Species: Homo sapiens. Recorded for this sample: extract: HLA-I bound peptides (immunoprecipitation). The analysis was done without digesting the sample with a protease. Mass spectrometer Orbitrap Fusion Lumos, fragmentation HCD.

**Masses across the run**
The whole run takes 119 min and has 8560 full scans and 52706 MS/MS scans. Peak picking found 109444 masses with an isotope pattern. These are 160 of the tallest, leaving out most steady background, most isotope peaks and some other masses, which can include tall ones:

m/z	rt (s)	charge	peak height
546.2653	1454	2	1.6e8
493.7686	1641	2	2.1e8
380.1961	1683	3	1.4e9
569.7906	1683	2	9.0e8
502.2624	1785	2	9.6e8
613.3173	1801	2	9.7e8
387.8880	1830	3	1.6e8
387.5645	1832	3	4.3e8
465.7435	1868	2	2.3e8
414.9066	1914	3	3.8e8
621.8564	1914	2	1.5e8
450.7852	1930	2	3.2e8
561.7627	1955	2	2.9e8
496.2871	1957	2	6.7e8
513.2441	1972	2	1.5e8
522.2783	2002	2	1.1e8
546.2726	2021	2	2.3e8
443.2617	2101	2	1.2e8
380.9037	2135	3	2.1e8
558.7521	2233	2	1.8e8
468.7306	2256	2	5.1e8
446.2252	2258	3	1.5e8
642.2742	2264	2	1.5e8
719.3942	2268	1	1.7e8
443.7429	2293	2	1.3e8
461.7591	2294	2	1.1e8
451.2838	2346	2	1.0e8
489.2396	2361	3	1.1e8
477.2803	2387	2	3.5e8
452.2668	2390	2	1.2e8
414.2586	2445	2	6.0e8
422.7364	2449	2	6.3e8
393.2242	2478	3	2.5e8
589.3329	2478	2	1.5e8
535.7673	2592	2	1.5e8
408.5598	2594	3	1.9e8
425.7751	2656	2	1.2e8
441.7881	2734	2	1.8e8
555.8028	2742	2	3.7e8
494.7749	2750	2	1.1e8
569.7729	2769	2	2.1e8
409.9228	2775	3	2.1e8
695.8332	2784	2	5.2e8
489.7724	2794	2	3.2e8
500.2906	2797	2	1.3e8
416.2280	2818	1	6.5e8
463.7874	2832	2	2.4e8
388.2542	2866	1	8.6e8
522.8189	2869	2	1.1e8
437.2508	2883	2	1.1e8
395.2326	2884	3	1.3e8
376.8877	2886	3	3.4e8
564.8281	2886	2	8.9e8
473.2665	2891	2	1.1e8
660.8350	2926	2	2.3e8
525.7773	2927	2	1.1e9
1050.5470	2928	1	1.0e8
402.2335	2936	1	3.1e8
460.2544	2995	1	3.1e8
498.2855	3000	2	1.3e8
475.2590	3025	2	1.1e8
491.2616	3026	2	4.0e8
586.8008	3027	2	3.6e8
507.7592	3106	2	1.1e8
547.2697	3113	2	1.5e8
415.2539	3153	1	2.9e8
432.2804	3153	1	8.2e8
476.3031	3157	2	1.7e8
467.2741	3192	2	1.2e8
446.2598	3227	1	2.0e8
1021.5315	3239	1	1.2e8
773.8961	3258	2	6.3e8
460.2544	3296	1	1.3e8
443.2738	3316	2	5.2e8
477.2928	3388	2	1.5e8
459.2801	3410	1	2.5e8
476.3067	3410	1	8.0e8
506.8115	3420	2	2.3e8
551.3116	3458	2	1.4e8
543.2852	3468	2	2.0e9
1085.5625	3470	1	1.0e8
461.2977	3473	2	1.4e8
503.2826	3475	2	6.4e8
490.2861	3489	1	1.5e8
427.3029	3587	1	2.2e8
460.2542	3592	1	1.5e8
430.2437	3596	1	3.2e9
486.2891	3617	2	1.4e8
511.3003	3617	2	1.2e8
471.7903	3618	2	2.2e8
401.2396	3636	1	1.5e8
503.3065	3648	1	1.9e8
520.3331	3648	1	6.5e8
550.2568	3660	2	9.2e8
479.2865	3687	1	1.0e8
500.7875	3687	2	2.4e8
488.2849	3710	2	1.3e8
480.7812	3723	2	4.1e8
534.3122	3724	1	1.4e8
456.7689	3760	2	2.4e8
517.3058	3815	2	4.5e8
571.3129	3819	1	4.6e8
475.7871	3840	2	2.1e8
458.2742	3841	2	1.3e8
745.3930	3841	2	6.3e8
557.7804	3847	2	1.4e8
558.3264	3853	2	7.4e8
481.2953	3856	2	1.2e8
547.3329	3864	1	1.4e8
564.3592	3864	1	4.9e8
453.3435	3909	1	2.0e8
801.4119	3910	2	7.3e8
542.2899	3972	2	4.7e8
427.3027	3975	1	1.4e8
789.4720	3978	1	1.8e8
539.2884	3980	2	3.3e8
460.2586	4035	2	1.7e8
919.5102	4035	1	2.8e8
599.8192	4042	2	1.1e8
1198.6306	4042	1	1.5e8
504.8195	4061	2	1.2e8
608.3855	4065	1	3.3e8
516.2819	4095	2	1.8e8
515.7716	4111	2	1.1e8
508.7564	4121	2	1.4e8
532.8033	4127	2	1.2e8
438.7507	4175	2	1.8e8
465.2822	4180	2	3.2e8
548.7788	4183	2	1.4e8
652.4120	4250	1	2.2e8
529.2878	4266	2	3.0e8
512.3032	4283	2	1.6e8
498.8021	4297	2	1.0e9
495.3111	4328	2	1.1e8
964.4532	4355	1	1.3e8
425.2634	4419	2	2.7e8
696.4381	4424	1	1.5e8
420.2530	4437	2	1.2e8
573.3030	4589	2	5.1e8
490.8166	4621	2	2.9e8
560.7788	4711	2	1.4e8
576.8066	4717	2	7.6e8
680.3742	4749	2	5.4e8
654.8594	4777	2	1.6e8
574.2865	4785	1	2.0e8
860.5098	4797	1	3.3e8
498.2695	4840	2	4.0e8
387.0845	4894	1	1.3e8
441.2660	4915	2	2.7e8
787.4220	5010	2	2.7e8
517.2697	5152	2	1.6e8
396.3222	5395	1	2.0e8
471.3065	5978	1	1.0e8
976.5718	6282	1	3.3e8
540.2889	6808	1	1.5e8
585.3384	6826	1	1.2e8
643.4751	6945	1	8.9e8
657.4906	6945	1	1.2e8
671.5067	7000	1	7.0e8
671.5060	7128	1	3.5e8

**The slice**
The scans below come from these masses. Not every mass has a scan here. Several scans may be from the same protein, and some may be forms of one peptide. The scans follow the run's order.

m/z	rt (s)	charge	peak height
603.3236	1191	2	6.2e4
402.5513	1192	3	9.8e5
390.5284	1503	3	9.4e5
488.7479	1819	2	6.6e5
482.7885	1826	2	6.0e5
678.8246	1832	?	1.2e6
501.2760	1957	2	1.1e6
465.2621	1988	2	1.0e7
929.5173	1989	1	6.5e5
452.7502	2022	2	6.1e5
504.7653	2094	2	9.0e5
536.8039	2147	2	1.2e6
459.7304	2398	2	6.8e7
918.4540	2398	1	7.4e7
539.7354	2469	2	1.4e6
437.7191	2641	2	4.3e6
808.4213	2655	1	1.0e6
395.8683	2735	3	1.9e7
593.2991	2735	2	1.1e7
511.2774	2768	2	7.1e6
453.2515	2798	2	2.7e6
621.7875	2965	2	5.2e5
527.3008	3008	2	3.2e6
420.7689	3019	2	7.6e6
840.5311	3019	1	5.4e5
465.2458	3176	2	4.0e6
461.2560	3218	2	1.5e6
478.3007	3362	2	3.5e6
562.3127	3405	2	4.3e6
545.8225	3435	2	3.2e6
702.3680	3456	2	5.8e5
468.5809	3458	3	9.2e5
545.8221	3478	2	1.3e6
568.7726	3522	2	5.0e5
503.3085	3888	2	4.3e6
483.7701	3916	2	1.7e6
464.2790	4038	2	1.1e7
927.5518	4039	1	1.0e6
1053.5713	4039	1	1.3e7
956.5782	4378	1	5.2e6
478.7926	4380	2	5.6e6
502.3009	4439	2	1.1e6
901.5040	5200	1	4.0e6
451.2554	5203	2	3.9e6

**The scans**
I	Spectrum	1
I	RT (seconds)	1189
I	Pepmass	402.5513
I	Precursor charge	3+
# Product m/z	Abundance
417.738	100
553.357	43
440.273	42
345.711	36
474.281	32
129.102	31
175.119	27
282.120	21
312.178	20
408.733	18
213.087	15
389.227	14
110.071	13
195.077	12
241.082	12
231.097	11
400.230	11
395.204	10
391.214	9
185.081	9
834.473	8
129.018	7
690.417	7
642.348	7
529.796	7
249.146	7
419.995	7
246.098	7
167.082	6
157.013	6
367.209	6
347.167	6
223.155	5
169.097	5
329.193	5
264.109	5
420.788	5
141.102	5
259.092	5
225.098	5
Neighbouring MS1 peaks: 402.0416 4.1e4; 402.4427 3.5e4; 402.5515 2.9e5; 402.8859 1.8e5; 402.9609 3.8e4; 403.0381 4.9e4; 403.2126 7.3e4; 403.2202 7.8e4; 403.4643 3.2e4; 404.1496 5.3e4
Top hit: EEIGSHIKHR [near certain]
Source protein: Talin-1 (TLN1, Q9Y490)
What each peak is: H immonium 110.071 | y1 175.119 | internal SH 225.098 | a2 231.097 | b2-H2O 241.082 | b2 259.092 | internal GSH-H2O 264.109 | internal GSH 282.120 | y2 312.178 | y5++ 345.711 | y6++ 389.227 | internal IGSH 395.204 | y7-H2O++ 408.733 | y7++ 417.738 | y3 440.273 | y8++ 474.281 | y9-H2O++ 529.796 | y4 553.357 | y5 690.417 | y7 834.473

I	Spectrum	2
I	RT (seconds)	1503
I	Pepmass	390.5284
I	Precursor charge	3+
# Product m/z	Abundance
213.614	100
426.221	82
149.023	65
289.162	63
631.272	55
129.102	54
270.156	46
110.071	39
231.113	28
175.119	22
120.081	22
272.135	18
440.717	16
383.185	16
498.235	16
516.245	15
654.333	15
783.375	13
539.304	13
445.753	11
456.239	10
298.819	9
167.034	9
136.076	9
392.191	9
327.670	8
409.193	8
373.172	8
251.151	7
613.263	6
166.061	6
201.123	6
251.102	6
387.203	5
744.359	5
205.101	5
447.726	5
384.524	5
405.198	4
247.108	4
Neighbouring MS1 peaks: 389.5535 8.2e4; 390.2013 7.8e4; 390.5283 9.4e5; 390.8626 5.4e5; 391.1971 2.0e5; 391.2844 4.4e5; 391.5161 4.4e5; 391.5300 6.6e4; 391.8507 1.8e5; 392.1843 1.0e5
Top hit: KM(+15.99)LQHEPDR [very likely]
Source protein: Protein pelota homolog (PELO, Q9BRX2)
What each peak is: H immonium 110.071 | y1 175.119 | y2-H2O 272.135 | y7+++ 298.819 | b5++ 327.670 | b6-H2O++ 383.185 | precursor-H2O+++ 384.524 | y3 387.203 | b6++ 392.191 | b7++ 440.717 | y7++ 447.726 | b8++ 498.235 | y4 516.245 | b5 654.333 | b6 783.375

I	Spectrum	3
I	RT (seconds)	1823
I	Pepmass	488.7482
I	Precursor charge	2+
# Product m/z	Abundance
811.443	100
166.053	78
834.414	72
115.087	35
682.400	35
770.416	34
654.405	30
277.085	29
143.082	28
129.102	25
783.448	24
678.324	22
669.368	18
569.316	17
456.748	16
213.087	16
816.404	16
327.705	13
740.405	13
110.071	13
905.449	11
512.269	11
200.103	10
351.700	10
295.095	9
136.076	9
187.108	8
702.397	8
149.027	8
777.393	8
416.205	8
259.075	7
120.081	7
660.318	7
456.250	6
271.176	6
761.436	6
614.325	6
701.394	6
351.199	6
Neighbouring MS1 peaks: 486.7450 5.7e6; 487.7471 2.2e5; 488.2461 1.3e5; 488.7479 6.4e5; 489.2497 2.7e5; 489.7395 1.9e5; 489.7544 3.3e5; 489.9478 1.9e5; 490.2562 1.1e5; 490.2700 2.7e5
Top hit: AAGVRNIEM(+15.99) [near certain]
Source protein: Uridine phosphorylase 1 (UPP1, Q16831)
What each peak is: a2 115.087 | b2 143.082 | y1 166.053 | b3 200.103 | y2-H2O 277.085 | y2 295.095 | precursor-CH4SO++ 456.748 | b6 569.316 | y5-CH4SO 614.325 | a7 654.405 | y5-H2O 660.318 | y5 678.324 | b7 682.400 | y7-CH4SO 770.416 | y6 777.393 | a8 783.448 | b8 811.443 | y7-H2O 816.404 | y7 834.414 | y8 905.449

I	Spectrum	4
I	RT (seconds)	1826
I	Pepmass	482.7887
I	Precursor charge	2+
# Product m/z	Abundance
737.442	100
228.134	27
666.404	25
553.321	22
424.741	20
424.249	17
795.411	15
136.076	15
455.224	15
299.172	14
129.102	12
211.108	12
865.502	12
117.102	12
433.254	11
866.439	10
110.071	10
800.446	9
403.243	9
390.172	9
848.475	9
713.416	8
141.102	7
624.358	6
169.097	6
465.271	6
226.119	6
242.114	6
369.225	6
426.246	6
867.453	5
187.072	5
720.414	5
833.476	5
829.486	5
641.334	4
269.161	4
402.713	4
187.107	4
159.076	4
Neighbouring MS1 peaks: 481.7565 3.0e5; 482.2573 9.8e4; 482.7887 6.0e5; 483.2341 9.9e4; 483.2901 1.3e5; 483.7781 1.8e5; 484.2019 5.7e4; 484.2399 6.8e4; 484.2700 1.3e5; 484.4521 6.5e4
Top hit: VQAIQRHI [near certain]
Source protein: Protein pelota homolog (PELO, Q9BRX2)
What each peak is: H immonium 110.071 | b2-NH3 211.108 | b2 228.134 | y2 269.161 | b3 299.172 | y6++ 369.225 | y7-NH3++ 424.741 | y7++ 433.254 | y4 553.321 | y5 666.404 | y6-NH3 720.414 | y6 737.442 | b7 833.476 | y7-NH3 848.475 | y7 865.502

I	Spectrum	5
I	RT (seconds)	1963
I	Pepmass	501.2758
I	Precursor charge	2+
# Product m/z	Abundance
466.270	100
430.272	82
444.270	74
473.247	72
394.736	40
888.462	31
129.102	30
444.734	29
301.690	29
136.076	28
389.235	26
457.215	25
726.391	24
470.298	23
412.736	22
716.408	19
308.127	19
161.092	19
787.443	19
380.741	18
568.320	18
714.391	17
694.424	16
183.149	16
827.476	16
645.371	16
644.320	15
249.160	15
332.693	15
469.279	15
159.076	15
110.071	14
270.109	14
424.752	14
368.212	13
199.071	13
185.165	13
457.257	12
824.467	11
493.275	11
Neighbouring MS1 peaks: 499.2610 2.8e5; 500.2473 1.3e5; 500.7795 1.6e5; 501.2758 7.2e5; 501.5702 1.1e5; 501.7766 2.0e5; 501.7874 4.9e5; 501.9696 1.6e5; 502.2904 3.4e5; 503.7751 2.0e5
Top hit: LPKQVQM(+15.99)AA [very likely]
Source protein: Transcription initiation factor IIB (GTF2B, Q00403)
What each peak is: y2 161.092 | a2 183.149 | y3 308.127 | y8-CH4SO++ 412.736 | y8++ 444.734 | precursor-CH4SO++ 469.279 | b6 694.424 | y8-CH4SO 824.467 | y8 888.462

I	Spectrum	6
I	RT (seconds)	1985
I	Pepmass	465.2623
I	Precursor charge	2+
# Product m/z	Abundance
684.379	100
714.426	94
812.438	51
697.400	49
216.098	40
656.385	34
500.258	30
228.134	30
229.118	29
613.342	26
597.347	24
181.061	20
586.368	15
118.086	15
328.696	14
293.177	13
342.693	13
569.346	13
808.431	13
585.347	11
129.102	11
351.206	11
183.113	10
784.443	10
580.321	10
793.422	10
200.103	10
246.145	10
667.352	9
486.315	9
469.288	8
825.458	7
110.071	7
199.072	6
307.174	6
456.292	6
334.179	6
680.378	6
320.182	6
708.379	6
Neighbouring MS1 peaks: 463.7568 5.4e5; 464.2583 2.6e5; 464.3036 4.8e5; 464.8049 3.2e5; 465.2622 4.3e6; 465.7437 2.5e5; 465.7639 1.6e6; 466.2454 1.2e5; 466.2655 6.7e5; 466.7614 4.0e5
Top hit: SQQRLAQV [near certain]
Source protein: Talin-1 (TLN1, Q9Y490)
What each peak is: y1 118.086 | b2-NH3 199.072 | internal AQ 200.103 | b2 216.098 | y2-H2O 228.134 | y2-NH3 229.118 | y2 246.145 | b5++ 307.174 | b6-NH3++ 334.179 | b6++ 342.693 | internal QRLA 469.288 | b4 500.258 | y5-NH3 569.346 | a5 585.347 | y5 586.368 | b5 613.342 | a6 656.385 | b6-NH3 667.352 | b6 684.379 | y6-NH3 697.400 | y6 714.426 | a7 784.443 | b7 812.438 | y7-NH3 825.458

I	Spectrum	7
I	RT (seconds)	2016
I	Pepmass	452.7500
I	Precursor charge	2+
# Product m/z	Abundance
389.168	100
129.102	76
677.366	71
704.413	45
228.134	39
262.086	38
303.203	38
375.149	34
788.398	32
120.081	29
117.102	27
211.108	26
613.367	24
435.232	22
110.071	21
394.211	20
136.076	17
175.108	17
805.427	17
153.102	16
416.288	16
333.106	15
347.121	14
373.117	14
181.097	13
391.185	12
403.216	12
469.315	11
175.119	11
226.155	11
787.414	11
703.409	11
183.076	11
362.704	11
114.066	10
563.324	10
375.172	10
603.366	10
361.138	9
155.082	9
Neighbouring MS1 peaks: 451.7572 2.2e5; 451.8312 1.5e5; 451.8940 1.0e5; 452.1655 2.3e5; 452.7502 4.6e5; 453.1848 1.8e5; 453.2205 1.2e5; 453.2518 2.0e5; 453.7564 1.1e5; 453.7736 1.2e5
Top hit: VQNM(+15.99)IKGV [near certain]
Source protein: Large ribosomal subunit protein uL6 (RPL9, P32969)
What each peak is: y2 175.108 | b2-NH3 211.108 | b2 228.134 | y3 303.203 | internal NM(+15.99)I 375.172 | b7++ 394.211 | y7++ 403.216 | y4 416.288 | y5 563.324 | y6-CH4SO 613.367 | y6 677.366 | b7 787.414 | y7-NH3 788.398 | y7 805.427

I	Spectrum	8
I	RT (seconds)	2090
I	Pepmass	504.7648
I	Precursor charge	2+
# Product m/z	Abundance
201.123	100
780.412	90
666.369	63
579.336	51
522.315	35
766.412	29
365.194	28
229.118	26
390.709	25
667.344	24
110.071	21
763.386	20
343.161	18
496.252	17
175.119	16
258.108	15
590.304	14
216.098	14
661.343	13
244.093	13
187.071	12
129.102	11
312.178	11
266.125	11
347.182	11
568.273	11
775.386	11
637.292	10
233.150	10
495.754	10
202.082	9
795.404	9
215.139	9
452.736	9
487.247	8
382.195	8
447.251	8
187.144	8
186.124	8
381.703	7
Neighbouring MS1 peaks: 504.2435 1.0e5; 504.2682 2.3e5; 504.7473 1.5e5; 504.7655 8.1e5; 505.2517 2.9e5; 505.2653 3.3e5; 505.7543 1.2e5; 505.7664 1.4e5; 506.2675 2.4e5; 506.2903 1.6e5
Top hit: DLNSGPLHR [near certain]
Source protein: Tyrosine-protein kinase Fer (FER, P16591)
What each peak is: H immonium 110.071 | y1 175.119 | a2 201.123 | internal NS 202.082 | b2 229.118 | y2 312.178 | b3 343.161 | y7-H2O++ 381.703 | y7-NH3++ 382.195 | y7++ 390.709 | y8++ 447.251 | precursor-NH3++ 496.252 | y4 522.315 | y5 579.336 | y6 666.369 | y7-NH3 763.386 | y7 780.412

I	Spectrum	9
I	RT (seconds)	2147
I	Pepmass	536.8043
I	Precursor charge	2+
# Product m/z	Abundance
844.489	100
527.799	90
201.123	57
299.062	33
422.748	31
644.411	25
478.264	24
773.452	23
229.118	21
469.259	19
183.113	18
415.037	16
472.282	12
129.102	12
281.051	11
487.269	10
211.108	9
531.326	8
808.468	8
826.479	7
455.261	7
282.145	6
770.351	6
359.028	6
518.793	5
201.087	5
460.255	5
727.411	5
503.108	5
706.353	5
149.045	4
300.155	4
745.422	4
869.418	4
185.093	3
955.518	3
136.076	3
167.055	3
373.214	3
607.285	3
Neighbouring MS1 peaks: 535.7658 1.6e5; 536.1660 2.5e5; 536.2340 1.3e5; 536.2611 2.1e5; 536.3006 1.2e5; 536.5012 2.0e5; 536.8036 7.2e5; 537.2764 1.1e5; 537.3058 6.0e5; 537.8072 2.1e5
Top hit: EVAELRKEV [near certain]
Source protein: Thyrotroph embryonic factor (TEF, Q10587)
What each peak is: internal AE 201.087 | a2 201.123 | b2-H2O 211.108 | b2 229.118 | b3-H2O 282.145 | b3 300.155 | y7++ 422.748 | b8-H2O++ 469.259 | y8++ 472.282 | b8++ 478.264 | precursor-H2O++ 527.799 | y4 531.326 | y5 644.411 | y6 773.452 | b7-H2O 808.468 | b7 826.479 | y7 844.489 | b8 955.518

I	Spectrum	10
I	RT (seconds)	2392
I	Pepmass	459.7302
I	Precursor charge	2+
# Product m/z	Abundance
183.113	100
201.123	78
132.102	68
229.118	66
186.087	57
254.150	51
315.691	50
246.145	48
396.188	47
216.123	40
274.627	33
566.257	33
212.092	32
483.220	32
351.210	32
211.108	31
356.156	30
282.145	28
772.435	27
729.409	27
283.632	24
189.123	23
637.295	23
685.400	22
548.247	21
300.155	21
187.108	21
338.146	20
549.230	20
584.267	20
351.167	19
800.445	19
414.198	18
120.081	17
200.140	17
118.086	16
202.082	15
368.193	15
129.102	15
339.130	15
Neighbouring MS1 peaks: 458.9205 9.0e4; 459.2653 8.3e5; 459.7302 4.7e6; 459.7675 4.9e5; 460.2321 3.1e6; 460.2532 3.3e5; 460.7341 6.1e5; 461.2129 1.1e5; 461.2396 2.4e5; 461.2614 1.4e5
Top hit: EVANSTANL [near certain]
Source protein: Talin-1 (TLN1, Q9Y490) (or a close relative)
What each peak is: y1 132.102 | a2 201.123 | b2-H2O 211.108 | b2 229.118 | y2 246.145 | b3-H2O 282.145 | b3 300.155 | b4-H2O 396.188 | b4 414.198 | b5-H2O 483.220 | b6-H2O 584.267

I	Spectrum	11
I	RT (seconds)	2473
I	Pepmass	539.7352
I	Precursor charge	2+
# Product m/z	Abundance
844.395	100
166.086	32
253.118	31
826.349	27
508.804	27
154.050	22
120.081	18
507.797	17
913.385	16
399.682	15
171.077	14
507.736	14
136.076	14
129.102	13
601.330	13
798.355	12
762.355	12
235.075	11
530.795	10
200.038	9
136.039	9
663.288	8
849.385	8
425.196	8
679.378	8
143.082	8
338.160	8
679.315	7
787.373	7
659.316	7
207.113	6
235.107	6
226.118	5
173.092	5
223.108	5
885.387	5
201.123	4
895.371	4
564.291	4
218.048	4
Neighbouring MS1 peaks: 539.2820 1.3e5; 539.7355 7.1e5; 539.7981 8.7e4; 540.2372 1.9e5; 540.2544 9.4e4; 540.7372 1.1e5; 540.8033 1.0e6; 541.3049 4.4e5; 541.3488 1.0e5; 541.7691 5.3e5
Top hit: SM(+15.99)GQRSYSF [near certain]
Source protein: Homeobox-containing protein 1 (HMBOX1, Q6NT76)
What each peak is: F immonium 120.081 | Y immonium 136.076 | y1 166.086 | b2-CH4SO 171.077 | b2 235.075 | y2-H2O 235.107 | y2 253.118 | precursor-CH4SO++ 507.736 | y5 659.316 | b6 663.288 | b7-CH4SO 762.355 | y6 787.373 | a7 798.355 | b7 826.349 | y7 844.395 | b8-CH4SO 849.385 | a8 885.387 | b8-H2O 895.371 | b8 913.385

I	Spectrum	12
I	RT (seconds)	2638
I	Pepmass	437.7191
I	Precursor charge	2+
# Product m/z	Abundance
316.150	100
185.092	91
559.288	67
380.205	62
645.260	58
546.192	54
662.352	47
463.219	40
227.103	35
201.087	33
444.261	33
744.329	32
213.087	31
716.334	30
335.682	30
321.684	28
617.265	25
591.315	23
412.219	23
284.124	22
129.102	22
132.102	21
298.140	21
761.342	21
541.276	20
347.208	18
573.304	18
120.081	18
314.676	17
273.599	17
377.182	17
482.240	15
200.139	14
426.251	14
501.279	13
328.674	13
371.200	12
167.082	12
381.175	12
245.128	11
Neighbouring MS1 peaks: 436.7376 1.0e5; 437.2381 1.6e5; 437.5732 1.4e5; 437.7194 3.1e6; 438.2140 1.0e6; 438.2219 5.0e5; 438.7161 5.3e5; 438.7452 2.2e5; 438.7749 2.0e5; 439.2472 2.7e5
Top hit: DPAKFPEA [near certain]
Source protein: Large ribosomal subunit protein uL15m (MRPL15, Q9P015)
What each peak is: F immonium 120.081 | a2 185.092 | internal AK 200.139 | y2-H2O 201.087 | b2 213.087 | internal PE 227.103 | internal FP 245.128 | b3 284.124 | y3-H2O 298.140 | y3 316.150 | b6++ 328.674 | internal AKF 347.208 | y7-H2O++ 371.200 | y7++ 380.205 | b4 412.219 | internal PAKF 444.261 | y4 463.219 | b5-H2O 541.276 | b5 559.288 | y5-H2O 573.304 | y5 591.315 | y6 662.352

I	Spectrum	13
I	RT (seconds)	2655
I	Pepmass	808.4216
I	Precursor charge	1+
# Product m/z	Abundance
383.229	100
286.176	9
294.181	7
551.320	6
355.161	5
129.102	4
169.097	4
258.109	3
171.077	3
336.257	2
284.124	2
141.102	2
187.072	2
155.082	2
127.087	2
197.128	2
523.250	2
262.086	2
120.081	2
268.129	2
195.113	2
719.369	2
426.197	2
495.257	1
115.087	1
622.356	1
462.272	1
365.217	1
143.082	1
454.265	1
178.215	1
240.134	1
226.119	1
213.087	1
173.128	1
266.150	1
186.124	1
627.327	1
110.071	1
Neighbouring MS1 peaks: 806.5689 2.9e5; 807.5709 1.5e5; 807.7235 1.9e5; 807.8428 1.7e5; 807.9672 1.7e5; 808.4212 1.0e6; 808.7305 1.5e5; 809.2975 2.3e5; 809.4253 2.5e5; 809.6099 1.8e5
Top hit: DAAPAPPVA [near certain]
Source protein: A-kinase anchor protein 1, mitochondrial (AKAP1, Q92667)
What each peak is: internal AA-CO 115.087 | internal AP-CO 141.102 | internal AA 143.082 | internal AP 169.097 | b2 187.072 | internal PP 195.113 | internal PV 197.128 | internal AAP 240.134 | b3 258.109 | internal PAP 266.150 | y3 286.176 | internal PPV 294.181 | b4 355.161 | y4-H2O 365.217 | y4 383.229 | b5 426.197 | y5 454.265 | internal PAPPV 462.272 | a6 495.257 | b6 523.250 | y6 551.320 | y7 622.356 | b8 719.369

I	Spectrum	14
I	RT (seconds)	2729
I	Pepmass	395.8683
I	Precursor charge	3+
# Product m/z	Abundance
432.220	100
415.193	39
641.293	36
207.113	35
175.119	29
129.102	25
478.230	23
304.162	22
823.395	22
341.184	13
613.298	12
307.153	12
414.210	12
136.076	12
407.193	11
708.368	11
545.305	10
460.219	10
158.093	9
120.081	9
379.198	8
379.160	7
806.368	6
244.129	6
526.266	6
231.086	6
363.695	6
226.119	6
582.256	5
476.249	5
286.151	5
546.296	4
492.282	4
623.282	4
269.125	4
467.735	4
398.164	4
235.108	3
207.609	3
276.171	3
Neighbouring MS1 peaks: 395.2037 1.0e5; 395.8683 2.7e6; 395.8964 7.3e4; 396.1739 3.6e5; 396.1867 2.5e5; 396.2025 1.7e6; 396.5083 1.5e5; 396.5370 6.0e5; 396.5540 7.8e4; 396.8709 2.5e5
Top hit: SFKDYIQER [near certain]
Source protein: Protein C-ets-2 (ETS2, P15036)
What each peak is: F immonium 120.081 | Y immonium 136.076 | y1-NH3 158.093 | y1 175.119 | a2 207.113 | y3-H2O++ 207.609 | b2 235.108 | internal KD 244.129 | internal FK 276.171 | y2-H2O 286.151 | y2 304.162 | internal KDY 407.193 | y3-H2O 414.210 | y3-NH3 415.193 | y3 432.220 | b4-H2O 460.219 | y7-NH3++ 467.735 | y7++ 476.249 | b4 478.230 | y4 545.305 | a5 613.298 | b5-H2O 623.282 | b5 641.293 | y5 708.368 | y6-NH3 806.368 | y6 823.395

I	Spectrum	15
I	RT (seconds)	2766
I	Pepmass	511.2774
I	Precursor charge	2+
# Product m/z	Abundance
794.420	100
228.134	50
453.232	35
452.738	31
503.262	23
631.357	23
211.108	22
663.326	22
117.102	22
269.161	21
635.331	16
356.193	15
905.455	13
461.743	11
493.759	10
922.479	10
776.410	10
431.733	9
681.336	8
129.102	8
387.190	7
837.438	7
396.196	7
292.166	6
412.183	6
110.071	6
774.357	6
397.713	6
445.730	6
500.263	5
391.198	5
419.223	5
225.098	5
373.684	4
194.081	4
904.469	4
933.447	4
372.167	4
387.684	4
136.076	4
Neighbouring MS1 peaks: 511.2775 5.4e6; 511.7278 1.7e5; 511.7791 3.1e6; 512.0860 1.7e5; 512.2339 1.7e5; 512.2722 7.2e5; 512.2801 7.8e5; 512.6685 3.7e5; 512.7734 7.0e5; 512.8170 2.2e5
Top hit: VQYKFSHL [near certain]
Source protein: Histone acetyltransferase KAT2A (KAT2A, Q92830) (or a close relative)
What each peak is: H immonium 110.071 | Y immonium 136.076 | b2-NH3 211.108 | internal SH 225.098 | b2 228.134 | y2 269.161 | internal YK 292.166 | y3 356.193 | internal FSH 372.167 | b3 391.198 | y6++ 397.713 | b7++ 445.730 | y7-H2O++ 452.738 | y7-NH3++ 453.232 | y7++ 461.743 | internal KFSH 500.263 | y4 503.262 | y5 631.357 | y6-H2O 776.410 | y6 794.420 | y7-H2O 904.469 | y7-NH3 905.455 | y7 922.479

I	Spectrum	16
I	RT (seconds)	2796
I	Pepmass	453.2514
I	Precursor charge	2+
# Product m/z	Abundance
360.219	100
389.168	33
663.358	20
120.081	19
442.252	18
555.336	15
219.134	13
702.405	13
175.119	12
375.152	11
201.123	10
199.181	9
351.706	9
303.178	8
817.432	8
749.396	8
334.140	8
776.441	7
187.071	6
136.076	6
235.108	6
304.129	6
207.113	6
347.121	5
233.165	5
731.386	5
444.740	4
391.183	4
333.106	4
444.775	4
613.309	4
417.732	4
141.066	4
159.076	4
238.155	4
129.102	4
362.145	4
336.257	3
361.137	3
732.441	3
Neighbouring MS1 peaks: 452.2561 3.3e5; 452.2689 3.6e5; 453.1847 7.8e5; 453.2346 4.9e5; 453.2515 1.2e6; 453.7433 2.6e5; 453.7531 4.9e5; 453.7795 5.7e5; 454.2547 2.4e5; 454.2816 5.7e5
Top hit: ADFIRAGR [near certain]
Source protein: Glycine amidinotransferase, mitochondrial (GATM, P50440)
What each peak is: F immonium 120.081 | a2 159.076 | y1 175.119 | b2 187.071 | y3 303.178 | b3 334.140 | y6-NH3++ 351.706 | y6++ 360.219 | y7++ 417.732 | y4-NH3 442.252 | precursor-NH3++ 444.740 | y5-NH3 555.336 | y6-NH3 702.405 | b7 731.386 | y7-NH3 817.432

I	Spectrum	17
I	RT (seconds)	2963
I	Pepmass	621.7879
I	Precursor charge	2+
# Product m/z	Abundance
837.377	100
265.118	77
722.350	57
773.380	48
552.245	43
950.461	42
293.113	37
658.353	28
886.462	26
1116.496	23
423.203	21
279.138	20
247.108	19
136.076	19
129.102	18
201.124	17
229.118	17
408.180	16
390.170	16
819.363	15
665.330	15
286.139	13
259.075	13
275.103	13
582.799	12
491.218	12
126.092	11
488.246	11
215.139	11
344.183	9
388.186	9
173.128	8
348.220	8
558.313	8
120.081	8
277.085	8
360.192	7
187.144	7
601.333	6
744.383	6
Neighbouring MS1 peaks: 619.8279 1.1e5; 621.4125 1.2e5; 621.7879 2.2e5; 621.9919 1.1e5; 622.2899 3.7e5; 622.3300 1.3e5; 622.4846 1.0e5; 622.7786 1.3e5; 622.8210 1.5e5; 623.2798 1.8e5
Top hit: EYIDGLETRM(+15.99) [near certain]
Source protein: Cyclic AMP-responsive element-binding protein 3-like protein 3 (CREB3L3, Q68CJ9)
What each peak is: Y immonium 136.076 | internal ID-CO 201.124 | internal ID 229.118 | a2 265.118 | b2-H2O 275.103 | internal IDG 286.139 | b2 293.113 | internal LET 344.183 | b3-H2O 388.186 | y3 423.203 | y4-CH4SO 488.246 | y4 552.245 | y5-CH4SO 601.333 | y6-CH4SO 658.353 | y5 665.330 | y6 722.350 | y7-CH4SO 773.380 | y7-H2O 819.363 | y7 837.377 | y8-CH4SO 886.462 | y8 950.461

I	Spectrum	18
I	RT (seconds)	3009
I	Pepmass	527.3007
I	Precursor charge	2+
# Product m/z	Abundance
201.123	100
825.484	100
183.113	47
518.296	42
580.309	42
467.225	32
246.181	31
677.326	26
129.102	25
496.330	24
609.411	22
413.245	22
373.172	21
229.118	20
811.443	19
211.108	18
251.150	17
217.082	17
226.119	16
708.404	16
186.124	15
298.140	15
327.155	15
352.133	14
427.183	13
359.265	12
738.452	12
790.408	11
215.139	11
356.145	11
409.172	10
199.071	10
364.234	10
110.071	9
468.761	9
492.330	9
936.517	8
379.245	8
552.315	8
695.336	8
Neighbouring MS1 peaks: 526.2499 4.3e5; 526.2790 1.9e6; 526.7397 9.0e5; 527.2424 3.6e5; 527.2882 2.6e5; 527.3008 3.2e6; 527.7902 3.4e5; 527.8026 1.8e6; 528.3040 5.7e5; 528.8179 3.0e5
Top hit: EVSEIHIKV [near certain]
Source protein: NK-tumor recognition protein (NKTR, P30414)
What each peak is: H immonium 110.071 | internal SE-H2O 199.071 | a2 201.123 | b2-H2O 211.108 | internal SE 217.082 | b2 229.118 | y2 246.181 | internal IH 251.150 | b3-H2O 298.140 | y3 359.265 | internal IHI 364.234 | internal HIK 379.245 | y7++ 413.245 | b4-H2O 427.183 | internal SEIH 467.225 | b8++ 468.761 | internal IHIK 492.330 | y4 496.330 | precursor-H2O++ 518.296 | y5 609.411 | b6-H2O 677.326 | b6 695.336 | y6 738.452 | b7-H2O 790.408 | y7 825.484 | b8 936.517

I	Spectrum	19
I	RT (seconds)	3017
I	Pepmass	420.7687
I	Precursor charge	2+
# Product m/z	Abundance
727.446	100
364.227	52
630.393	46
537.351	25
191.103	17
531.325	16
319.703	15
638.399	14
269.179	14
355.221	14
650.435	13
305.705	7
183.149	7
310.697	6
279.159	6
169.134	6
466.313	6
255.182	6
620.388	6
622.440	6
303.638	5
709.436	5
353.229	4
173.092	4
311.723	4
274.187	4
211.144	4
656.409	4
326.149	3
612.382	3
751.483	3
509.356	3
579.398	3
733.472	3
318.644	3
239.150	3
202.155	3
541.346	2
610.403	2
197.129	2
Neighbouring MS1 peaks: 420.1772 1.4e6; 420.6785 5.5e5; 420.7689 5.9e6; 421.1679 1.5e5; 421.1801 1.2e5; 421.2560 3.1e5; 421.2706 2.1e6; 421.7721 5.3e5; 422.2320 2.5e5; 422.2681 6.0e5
Top hit: LPVRLATA [near certain]
Source protein: Patatin-like phospholipase domain-containing protein 2 (PNPLA2, Q96AD5)
What each peak is: internal PV-CO 169.134 | y2-H2O 173.092 | a2 183.149 | y2 191.103 | internal PV 197.129 | b2 211.144 | internal PVR 353.229 | y7-H2O++ 355.221 | y7++ 364.227 | b4 466.313 | y5 531.325 | internal PVRLA 537.351 | b5 579.398 | y6-H2O 612.382 | a6 622.440 | y6 630.393 | internal PVRLAT 638.399 | b6 650.435 | y7-H2O 709.436 | y7 727.446 | b7-H2O 733.472 | b7 751.483

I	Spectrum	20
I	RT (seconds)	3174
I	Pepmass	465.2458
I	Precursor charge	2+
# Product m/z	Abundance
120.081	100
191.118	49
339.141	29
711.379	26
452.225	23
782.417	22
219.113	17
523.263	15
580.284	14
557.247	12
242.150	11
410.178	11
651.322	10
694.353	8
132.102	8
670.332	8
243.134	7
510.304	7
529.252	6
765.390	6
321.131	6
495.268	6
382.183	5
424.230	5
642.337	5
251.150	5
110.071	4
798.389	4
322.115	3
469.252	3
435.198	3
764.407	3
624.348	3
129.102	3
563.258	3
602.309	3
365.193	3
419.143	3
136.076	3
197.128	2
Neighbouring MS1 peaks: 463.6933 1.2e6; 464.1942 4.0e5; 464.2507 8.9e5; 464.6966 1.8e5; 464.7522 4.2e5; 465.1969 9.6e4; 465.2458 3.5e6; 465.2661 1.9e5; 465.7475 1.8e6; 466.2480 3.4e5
Top hit: FASNHIQL [near certain]
Source protein: Cytoplasmic polyadenylation element-binding protein 4 (CPEB4, Q17RY0)
What each peak is: H immonium 110.071 | F immonium 120.081 | y1 132.102 | a2 191.118 | b2 219.113 | y2-H2O 242.150 | y2-NH3 243.134 | internal HI 251.150 | internal SNH-H2O 321.131 | internal SNH 339.141 | internal NHI 365.193 | internal ASNH 410.178 | internal SNHI 452.225 | y4 510.304 | a5 529.252 | b5 557.247 | y5 624.348 | a6 642.337 | b6 670.332 | y6-NH3 694.353 | y6 711.379 | y7-H2O 764.407 | y7-NH3 765.390 | y7 782.417 | b7 798.389

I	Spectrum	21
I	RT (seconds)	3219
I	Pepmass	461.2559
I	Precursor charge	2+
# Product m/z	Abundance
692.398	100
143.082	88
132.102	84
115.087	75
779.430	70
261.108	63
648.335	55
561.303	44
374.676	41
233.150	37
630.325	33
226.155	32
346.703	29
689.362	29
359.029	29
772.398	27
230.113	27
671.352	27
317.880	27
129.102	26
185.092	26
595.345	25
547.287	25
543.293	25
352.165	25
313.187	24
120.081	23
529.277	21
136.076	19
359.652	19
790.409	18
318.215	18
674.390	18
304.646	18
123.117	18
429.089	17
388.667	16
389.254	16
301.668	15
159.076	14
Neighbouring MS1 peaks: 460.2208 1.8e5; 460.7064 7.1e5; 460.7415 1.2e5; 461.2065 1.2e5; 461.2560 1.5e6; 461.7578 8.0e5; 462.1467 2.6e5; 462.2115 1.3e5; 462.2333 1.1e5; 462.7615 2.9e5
Top hit: AASPKSFTL [near certain]
Source protein: Talin-1 (TLN1, Q9Y490) (or a close relative)
What each peak is: a2 115.087 | F immonium 120.081 | y1 132.102 | b2 143.082 | internal AS 159.076 | internal SP 185.092 | internal PK 226.155 | b3 230.113 | y2 233.150 | internal SPK 313.187 | y6++ 346.703 | internal PKSFT 561.303 | y5 595.345 | b7-H2O 671.352 | y6-H2O 674.390 | b7 689.362 | y6 692.398 | b8-H2O 772.398 | y7 779.430 | b8 790.409

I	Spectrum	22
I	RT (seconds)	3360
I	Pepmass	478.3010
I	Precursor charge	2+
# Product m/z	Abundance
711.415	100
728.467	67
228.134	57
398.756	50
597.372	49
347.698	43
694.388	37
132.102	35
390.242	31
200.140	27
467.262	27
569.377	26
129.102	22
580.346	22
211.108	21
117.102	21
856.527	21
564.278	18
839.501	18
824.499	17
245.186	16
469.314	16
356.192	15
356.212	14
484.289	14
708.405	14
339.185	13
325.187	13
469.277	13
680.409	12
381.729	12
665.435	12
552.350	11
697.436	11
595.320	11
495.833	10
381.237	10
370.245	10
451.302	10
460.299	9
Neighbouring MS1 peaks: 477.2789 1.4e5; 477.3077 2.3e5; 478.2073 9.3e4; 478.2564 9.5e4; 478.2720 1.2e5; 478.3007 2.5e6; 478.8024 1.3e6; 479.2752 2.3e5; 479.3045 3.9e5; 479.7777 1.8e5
Top hit: VQKLQNII [near certain]
Source protein: Afadin- and alpha-actinin-binding protein (SSX2IP, Q9Y2D8)
What each peak is: y1 132.102 | a2 200.140 | b2-NH3 211.108 | b2 228.134 | y2 245.186 | b6-NH3++ 347.698 | internal LQN 356.192 | b6++ 356.212 | internal QKL 370.245 | b4-H2O 451.302 | y4-H2O 469.277 | b4 469.314 | internal KLQN 484.289 | a5 569.377 | b5-NH3 580.346 | b5 597.372 | b6-NH3 694.388 | b6 711.415 | y6 728.467 | b7 824.499 | y7-NH3 839.501 | y7 856.527

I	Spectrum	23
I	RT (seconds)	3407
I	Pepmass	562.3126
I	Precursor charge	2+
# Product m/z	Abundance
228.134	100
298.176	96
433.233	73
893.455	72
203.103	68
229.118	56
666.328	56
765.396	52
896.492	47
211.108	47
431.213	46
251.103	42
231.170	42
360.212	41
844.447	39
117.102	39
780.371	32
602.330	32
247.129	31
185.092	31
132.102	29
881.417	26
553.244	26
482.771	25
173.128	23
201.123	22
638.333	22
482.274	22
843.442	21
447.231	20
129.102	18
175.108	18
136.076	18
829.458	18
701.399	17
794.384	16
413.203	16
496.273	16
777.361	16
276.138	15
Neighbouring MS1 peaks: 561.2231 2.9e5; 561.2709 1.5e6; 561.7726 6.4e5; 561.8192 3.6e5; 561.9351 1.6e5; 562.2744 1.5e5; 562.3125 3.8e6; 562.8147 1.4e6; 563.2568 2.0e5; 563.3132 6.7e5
Top hit: VQYNM(+15.99)KIVI [near certain]
Source protein: Rab-like protein 6 (RABL6, Q3YEC7)
What each peak is: y1 132.102 | Y immonium 136.076 | b2-NH3 211.108 | b2 228.134 | y2 231.170 | b7++ 447.231 | internal YNM(+15.99)K 553.244 | b6 780.371 | b7-CH4SO 829.458 | b7 893.455 | y7 896.492

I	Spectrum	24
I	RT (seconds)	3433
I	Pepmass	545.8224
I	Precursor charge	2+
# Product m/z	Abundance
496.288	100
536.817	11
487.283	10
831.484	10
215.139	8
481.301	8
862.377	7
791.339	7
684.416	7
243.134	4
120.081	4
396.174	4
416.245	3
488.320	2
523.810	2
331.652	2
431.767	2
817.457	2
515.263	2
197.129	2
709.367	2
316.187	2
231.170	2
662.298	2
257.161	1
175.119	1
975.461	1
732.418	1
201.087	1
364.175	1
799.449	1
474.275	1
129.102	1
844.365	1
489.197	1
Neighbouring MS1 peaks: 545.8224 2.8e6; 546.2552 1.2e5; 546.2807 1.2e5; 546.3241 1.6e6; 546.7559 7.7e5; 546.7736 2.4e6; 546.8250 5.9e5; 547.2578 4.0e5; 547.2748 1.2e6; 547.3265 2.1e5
Top hit: ELFGRTIRV [near certain]
Source protein: Peptidyl-prolyl cis-trans isomerase E (PPIE, Q9UNP9)
What each peak is: F immonium 120.081 | a2 215.139 | b2 243.134 | y2-NH3 257.161 | y7-NH3++ 416.245 | y8++ 481.301 | b8++ 487.283 | y4 488.320 | precursor-H2O++ 536.817 | y6-NH3 684.416 | b7-H2O 799.449 | b7 817.457 | y7-NH3 831.484

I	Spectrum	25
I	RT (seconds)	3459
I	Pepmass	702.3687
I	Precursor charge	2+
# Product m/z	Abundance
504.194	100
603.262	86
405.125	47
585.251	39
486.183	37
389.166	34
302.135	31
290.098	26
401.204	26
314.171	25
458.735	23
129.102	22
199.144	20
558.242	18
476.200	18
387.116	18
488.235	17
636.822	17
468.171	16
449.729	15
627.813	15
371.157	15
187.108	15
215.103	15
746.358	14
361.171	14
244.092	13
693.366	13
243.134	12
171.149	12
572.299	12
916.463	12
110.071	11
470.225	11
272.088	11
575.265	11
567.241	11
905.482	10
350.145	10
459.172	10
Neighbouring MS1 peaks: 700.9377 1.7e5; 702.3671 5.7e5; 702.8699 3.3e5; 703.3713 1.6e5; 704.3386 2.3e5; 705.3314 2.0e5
Top hit: ETHLQHLGIGGEL [very likely]
Source protein: Atypical kinase COQ8A, mitochondrial (COQ8A, Q8NI60)
What each peak is: H immonium 110.071 | y2-H2O 243.134 | b3-H2O 350.145 | b8-H2O++ 449.729 | b8++ 458.735 | b11++ 572.299 | b12-H2O++ 627.813 | b12++ 636.822 | precursor-H2O++ 693.366 | b6 746.358 | y9-H2O 905.482 | b8 916.463

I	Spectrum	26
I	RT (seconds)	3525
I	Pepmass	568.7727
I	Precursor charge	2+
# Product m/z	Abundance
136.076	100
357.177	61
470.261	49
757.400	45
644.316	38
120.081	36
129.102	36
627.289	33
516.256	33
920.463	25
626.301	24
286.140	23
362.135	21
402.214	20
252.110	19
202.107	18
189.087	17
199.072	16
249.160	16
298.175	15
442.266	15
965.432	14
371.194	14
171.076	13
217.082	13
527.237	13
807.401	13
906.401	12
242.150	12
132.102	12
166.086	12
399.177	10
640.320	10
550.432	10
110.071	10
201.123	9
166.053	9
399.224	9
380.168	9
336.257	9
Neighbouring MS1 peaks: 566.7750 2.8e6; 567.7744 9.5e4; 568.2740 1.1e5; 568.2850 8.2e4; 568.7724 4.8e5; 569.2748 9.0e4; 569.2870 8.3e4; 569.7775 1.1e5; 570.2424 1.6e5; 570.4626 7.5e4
Top hit: ESYLQNHFV [near certain]
Source protein: Terminal nucleotidyltransferase 5A (TENT5A, Q96IP4)
What each peak is: H immonium 110.071 | F immonium 120.081 | Y immonium 136.076 | a2 189.087 | b2-H2O 199.072 | b2 217.082 | internal LQ 242.150 | internal NH 252.110 | b3-H2O 362.135 | internal QNH 380.168 | internal NHF 399.177 | y3 402.214 | y4 516.256 | internal QNHF 527.237 | y5-NH3 627.289 | y5 644.316 | y6 757.400 | y7 920.463

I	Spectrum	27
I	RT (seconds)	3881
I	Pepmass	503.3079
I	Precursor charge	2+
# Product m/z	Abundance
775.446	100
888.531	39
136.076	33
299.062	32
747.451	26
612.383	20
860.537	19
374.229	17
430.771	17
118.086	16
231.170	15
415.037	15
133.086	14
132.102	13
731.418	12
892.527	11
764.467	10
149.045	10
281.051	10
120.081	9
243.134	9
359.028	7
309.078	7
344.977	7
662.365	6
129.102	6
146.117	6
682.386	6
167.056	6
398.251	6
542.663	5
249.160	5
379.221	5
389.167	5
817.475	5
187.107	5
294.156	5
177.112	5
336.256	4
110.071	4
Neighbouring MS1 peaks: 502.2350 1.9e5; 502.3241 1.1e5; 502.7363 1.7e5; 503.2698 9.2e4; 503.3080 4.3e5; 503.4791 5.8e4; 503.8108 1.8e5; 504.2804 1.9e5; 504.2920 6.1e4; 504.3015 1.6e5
Top hit: IQRLTYLV [near certain]
Source protein: NFX1-type zinc finger-containing protein 1 (ZNFX1, Q9P2E3)
What each peak is: y1 118.086 | Y immonium 136.076 | y2 231.170 | b6-H2O++ 379.221 | b3 398.251 | b5 612.383 | a6 747.451 | y6 764.467 | b6 775.446 | a7 860.537 | b7 888.531 | y7 892.527

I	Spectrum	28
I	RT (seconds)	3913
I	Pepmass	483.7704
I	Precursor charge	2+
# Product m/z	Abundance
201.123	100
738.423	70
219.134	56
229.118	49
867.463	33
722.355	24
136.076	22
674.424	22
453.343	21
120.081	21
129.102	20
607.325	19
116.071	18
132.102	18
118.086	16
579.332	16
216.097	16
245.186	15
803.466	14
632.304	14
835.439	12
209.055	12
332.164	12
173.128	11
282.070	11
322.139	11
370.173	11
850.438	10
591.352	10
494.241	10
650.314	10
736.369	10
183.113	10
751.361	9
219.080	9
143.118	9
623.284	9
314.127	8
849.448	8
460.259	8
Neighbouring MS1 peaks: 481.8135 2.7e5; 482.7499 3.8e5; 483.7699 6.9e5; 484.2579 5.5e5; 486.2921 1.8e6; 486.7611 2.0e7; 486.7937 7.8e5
Top hit: VEFKAM(+15.99)LI [near certain]
Source protein: Transmembrane protein 185A (TMEM185A, Q8NFB2) (or a close relative)
What each peak is: F immonium 120.081 | y1 132.102 | a2 201.123 | internal AM(+15.99) 219.080 | b2 229.118 | y2 245.186 | internal AM(+15.99)L 332.164 | internal KAM(+15.99)L 460.259 | internal FKAM(+15.99) 494.241 | y5 591.352 | y6-CH4SO 674.424 | b6 722.355 | y6 738.423 | y7-CH4SO 803.466 | b7 835.439 | y7-H2O 849.448 | y7-NH3 850.438 | y7 867.463

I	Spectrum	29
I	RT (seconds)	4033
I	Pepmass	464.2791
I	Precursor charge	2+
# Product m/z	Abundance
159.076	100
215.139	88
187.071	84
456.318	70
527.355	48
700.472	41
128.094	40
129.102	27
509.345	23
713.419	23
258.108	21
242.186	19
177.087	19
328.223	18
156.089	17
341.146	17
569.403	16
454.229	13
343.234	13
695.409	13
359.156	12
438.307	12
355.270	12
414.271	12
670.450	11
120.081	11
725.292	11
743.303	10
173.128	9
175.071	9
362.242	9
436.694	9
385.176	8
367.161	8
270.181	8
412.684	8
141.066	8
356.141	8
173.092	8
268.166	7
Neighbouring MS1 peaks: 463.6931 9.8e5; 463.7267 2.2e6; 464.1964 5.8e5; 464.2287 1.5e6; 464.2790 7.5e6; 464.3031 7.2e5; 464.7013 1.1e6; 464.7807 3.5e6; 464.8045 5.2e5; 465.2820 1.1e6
Top hit: DAATIKLPV [near certain]
Source protein: Triple QxxK/R motif-containing protein (TRIQK, Q629K1)
What each peak is: a2 159.076 | internal AT 173.092 | b2 187.071 | y2 215.139 | internal IK 242.186 | b3 258.108 | y3 328.223 | b4-H2O 341.146 | internal TIK 343.234 | internal IKL 355.270 | b4 359.156 | y7-H2O++ 362.242 | internal ATIK 414.271 | y4-H2O 438.307 | b5-H2O 454.229 | y4 456.318 | y5 569.403 | y6 670.450 | b7-H2O 695.409 | b7 713.419

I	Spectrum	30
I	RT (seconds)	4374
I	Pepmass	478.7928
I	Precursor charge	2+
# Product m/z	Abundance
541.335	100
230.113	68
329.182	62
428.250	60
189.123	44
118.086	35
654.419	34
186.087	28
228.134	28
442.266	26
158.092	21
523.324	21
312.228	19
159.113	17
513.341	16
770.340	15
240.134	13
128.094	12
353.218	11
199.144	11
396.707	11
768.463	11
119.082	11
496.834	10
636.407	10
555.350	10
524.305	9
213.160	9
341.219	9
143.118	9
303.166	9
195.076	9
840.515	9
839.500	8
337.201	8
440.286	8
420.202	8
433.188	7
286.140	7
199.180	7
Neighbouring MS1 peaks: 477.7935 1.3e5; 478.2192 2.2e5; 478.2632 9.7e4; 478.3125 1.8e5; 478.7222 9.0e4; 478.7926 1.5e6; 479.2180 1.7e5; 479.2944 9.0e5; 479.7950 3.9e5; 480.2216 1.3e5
Top hit: TQVVLINAV [near certain]
Source protein: Talin-1 (TLN1, Q9Y490)
What each peak is: y1 118.086 | internal NA-CO 158.092 | internal NA 186.087 | y2 189.123 | internal VV 199.144 | internal VL 213.160 | internal QV 228.134 | b2 230.113 | y3-NH3 286.140 | y3 303.166 | internal VVL 312.228 | b3 329.182 | internal LIN 341.219 | b4 428.250 | internal QVVL 440.286 | a5 513.341 | b5-H2O 523.324 | b5-NH3 524.305 | b5 541.335 | b6-H2O 636.407 | b6 654.419 | b7 768.463 | b8 839.500

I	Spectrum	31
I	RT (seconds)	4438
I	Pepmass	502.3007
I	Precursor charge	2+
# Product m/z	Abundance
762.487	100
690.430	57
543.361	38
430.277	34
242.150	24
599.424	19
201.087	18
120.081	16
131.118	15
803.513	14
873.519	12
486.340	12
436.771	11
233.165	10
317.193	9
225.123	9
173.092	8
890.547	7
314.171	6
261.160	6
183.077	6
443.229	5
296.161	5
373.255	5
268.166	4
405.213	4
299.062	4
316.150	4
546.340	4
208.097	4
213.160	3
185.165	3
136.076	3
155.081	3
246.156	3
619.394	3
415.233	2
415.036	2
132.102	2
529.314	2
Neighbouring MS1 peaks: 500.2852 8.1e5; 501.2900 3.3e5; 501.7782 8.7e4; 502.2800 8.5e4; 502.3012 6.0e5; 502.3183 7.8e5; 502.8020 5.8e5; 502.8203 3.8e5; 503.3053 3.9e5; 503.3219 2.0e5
Top hit: EAIFILARA [near certain]
Source protein: DNA polymerase epsilon subunit 4 (POLE4, Q9NR33)
What each peak is: F immonium 120.081 | a2 173.092 | b2-H2O 183.077 | b2 201.087 | internal IF-CO 233.165 | y2 246.156 | internal IF 261.160 | b3-H2O 296.161 | b3 314.171 | y3 317.193 | y4 430.277 | b4-H2O 443.229 | y5 543.361 | y6 690.430 | y7 803.513
Further peaks fit a co-eluting peptide: LQYLLRVV/2 at m/z 502.32, with b2 242.150 | y3 373.255 | b3 405.213 | y4 486.340 | y5 599.424 | y6 762.487 | y7 890.547

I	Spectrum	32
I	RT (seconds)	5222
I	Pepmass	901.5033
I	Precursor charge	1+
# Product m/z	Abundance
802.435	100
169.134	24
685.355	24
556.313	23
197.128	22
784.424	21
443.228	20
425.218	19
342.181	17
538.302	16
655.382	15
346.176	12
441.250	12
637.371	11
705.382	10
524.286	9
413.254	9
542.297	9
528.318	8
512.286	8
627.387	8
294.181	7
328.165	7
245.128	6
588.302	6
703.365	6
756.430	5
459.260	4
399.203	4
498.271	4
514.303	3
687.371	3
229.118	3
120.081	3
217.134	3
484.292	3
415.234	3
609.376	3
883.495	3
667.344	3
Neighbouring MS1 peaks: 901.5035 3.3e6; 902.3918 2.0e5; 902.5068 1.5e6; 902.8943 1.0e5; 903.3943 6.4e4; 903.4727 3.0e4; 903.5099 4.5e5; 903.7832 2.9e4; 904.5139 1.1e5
Top hit: VPPFTIEV [near certain]
Source protein: Glycine amidinotransferase, mitochondrial (GATM, P50440)
What each peak is: F immonium 120.081 | a2 169.134 | b2 197.128 | internal PF-CO 217.134 | y2-H2O 229.118 | internal PF 245.128 | b3 294.181 | internal PFT-H2O 328.165 | internal PPF 342.181 | internal PFT 346.176 | a4 413.254 | b4 441.250 | internal PPFT 443.228 | internal PFTI 459.260 | a5 514.303 | b5-H2O 524.286 | b5 542.297 | internal PPFTI 556.313 | internal PFTIE 588.302 | a6 627.387 | b6-H2O 637.371 | b6 655.382 | internal PPFTIE 685.355 | y6-H2O 687.371 | y6 705.382 | a7 756.430 | b7 784.424 | y7 802.435 | precursor-H2O 883.495

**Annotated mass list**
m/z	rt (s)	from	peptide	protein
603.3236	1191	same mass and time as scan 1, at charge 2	EEIGSHIKHR	TLN1
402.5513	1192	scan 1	EEIGSHIKHR	TLN1
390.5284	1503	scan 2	KM(+15.99)LQHEPDR	PELO
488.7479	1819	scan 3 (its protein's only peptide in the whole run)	AAGVRNIEM(+15.99)	UPP1 (rests on one peptide)
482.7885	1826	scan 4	VQAIQRHI	PELO
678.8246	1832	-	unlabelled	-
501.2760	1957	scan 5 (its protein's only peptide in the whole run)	LPKQVQM(+15.99)AA	GTF2B (rests on one peptide)
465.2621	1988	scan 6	SQQRLAQV	TLN1
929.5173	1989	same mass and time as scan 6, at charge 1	SQQRLAQV	TLN1
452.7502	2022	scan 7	VQNM(+15.99)IKGV	RPL9
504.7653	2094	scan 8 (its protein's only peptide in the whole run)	DLNSGPLHR	FER (rests on one peptide)
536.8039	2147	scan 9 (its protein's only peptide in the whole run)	EVAELRKEV	TEF (rests on one peptide)
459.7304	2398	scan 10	EVANSTANL	TLN1 (or a close relative)
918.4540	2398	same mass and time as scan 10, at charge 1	EVANSTANL	TLN1 (or a close relative)
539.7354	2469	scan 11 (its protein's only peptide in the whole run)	SM(+15.99)GQRSYSF	HMBOX1 (rests on one peptide)
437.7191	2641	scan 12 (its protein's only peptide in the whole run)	DPAKFPEA	MRPL15 (rests on one peptide)
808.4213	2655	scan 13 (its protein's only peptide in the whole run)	DAAPAPPVA	AKAP1 (rests on one peptide)
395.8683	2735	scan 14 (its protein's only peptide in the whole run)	SFKDYIQER	ETS2 (rests on one peptide)
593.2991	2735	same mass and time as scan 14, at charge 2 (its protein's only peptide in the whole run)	SFKDYIQER	ETS2 (rests on one peptide)
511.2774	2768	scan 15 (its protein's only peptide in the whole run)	VQYKFSHL	KAT2A (or a close relative) (rests on one peptide)
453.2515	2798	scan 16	ADFIRAGR	GATM
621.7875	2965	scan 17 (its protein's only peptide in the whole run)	EYIDGLETRM(+15.99)	CREB3L3 (rests on one peptide)
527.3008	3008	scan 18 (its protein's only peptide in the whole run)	EVSEIHIKV	NKTR (rests on one peptide)
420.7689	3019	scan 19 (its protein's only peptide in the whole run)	LPVRLATA	PNPLA2 (rests on one peptide)
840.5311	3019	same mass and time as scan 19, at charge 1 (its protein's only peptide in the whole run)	LPVRLATA	PNPLA2 (rests on one peptide)
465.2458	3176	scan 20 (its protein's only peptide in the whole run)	FASNHIQL	CPEB4 (rests on one peptide)
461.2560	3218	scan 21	AASPKSFTL	TLN1 (or a close relative)
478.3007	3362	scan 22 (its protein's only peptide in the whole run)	VQKLQNII	SSX2IP (rests on one peptide)
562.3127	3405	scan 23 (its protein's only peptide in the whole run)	VQYNM(+15.99)KIVI	RABL6 (rests on one peptide)
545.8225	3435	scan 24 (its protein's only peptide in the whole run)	ELFGRTIRV	PPIE (rests on one peptide)
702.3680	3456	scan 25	ETHLQHLGIGGEL	COQ8A
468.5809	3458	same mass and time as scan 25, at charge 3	ETHLQHLGIGGEL	COQ8A
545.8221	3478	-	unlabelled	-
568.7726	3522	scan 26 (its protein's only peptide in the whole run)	ESYLQNHFV	TENT5A (rests on one peptide)
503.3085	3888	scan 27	IQRLTYLV	ZNFX1
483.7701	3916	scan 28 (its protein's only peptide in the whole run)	VEFKAM(+15.99)LI	TMEM185A (or a close relative) (rests on one peptide)
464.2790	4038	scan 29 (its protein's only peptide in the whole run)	DAATIKLPV	TRIQK (rests on one peptide)
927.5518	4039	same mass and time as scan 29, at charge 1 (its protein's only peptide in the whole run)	DAATIKLPV	TRIQK (rests on one peptide)
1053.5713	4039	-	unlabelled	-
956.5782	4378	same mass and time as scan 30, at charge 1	TQVVLINAV	TLN1
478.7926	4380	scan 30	TQVVLINAV	TLN1
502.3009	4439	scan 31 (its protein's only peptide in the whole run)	EAIFILARA	POLE4 (rests on one peptide)
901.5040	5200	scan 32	VPPFTIEV	GATM
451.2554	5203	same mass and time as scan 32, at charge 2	VPPFTIEV	GATM

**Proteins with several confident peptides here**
- Scans 1, 6, 10, 21 and 30: 5 peptides of Talin-1 (TLN1, Q9Y490). These scans cover residues 360-368, 1181-1188, 1531-1539, 1910-1919 and 2076-2084 of its 2541 residues. 2 of the peptides could also come from a close relative.
- Scans 2 and 4: 2 peptides of Protein pelota homolog (PELO, Q9BRX2). These scans cover residues 190-197 and 283-291 of its 385 residues.
- Scans 16 and 32: 2 peptides of Glycine amidinotransferase, mitochondrial (GATM, P50440). These scans cover residues 88-95 and 256-263 of its 423 residues.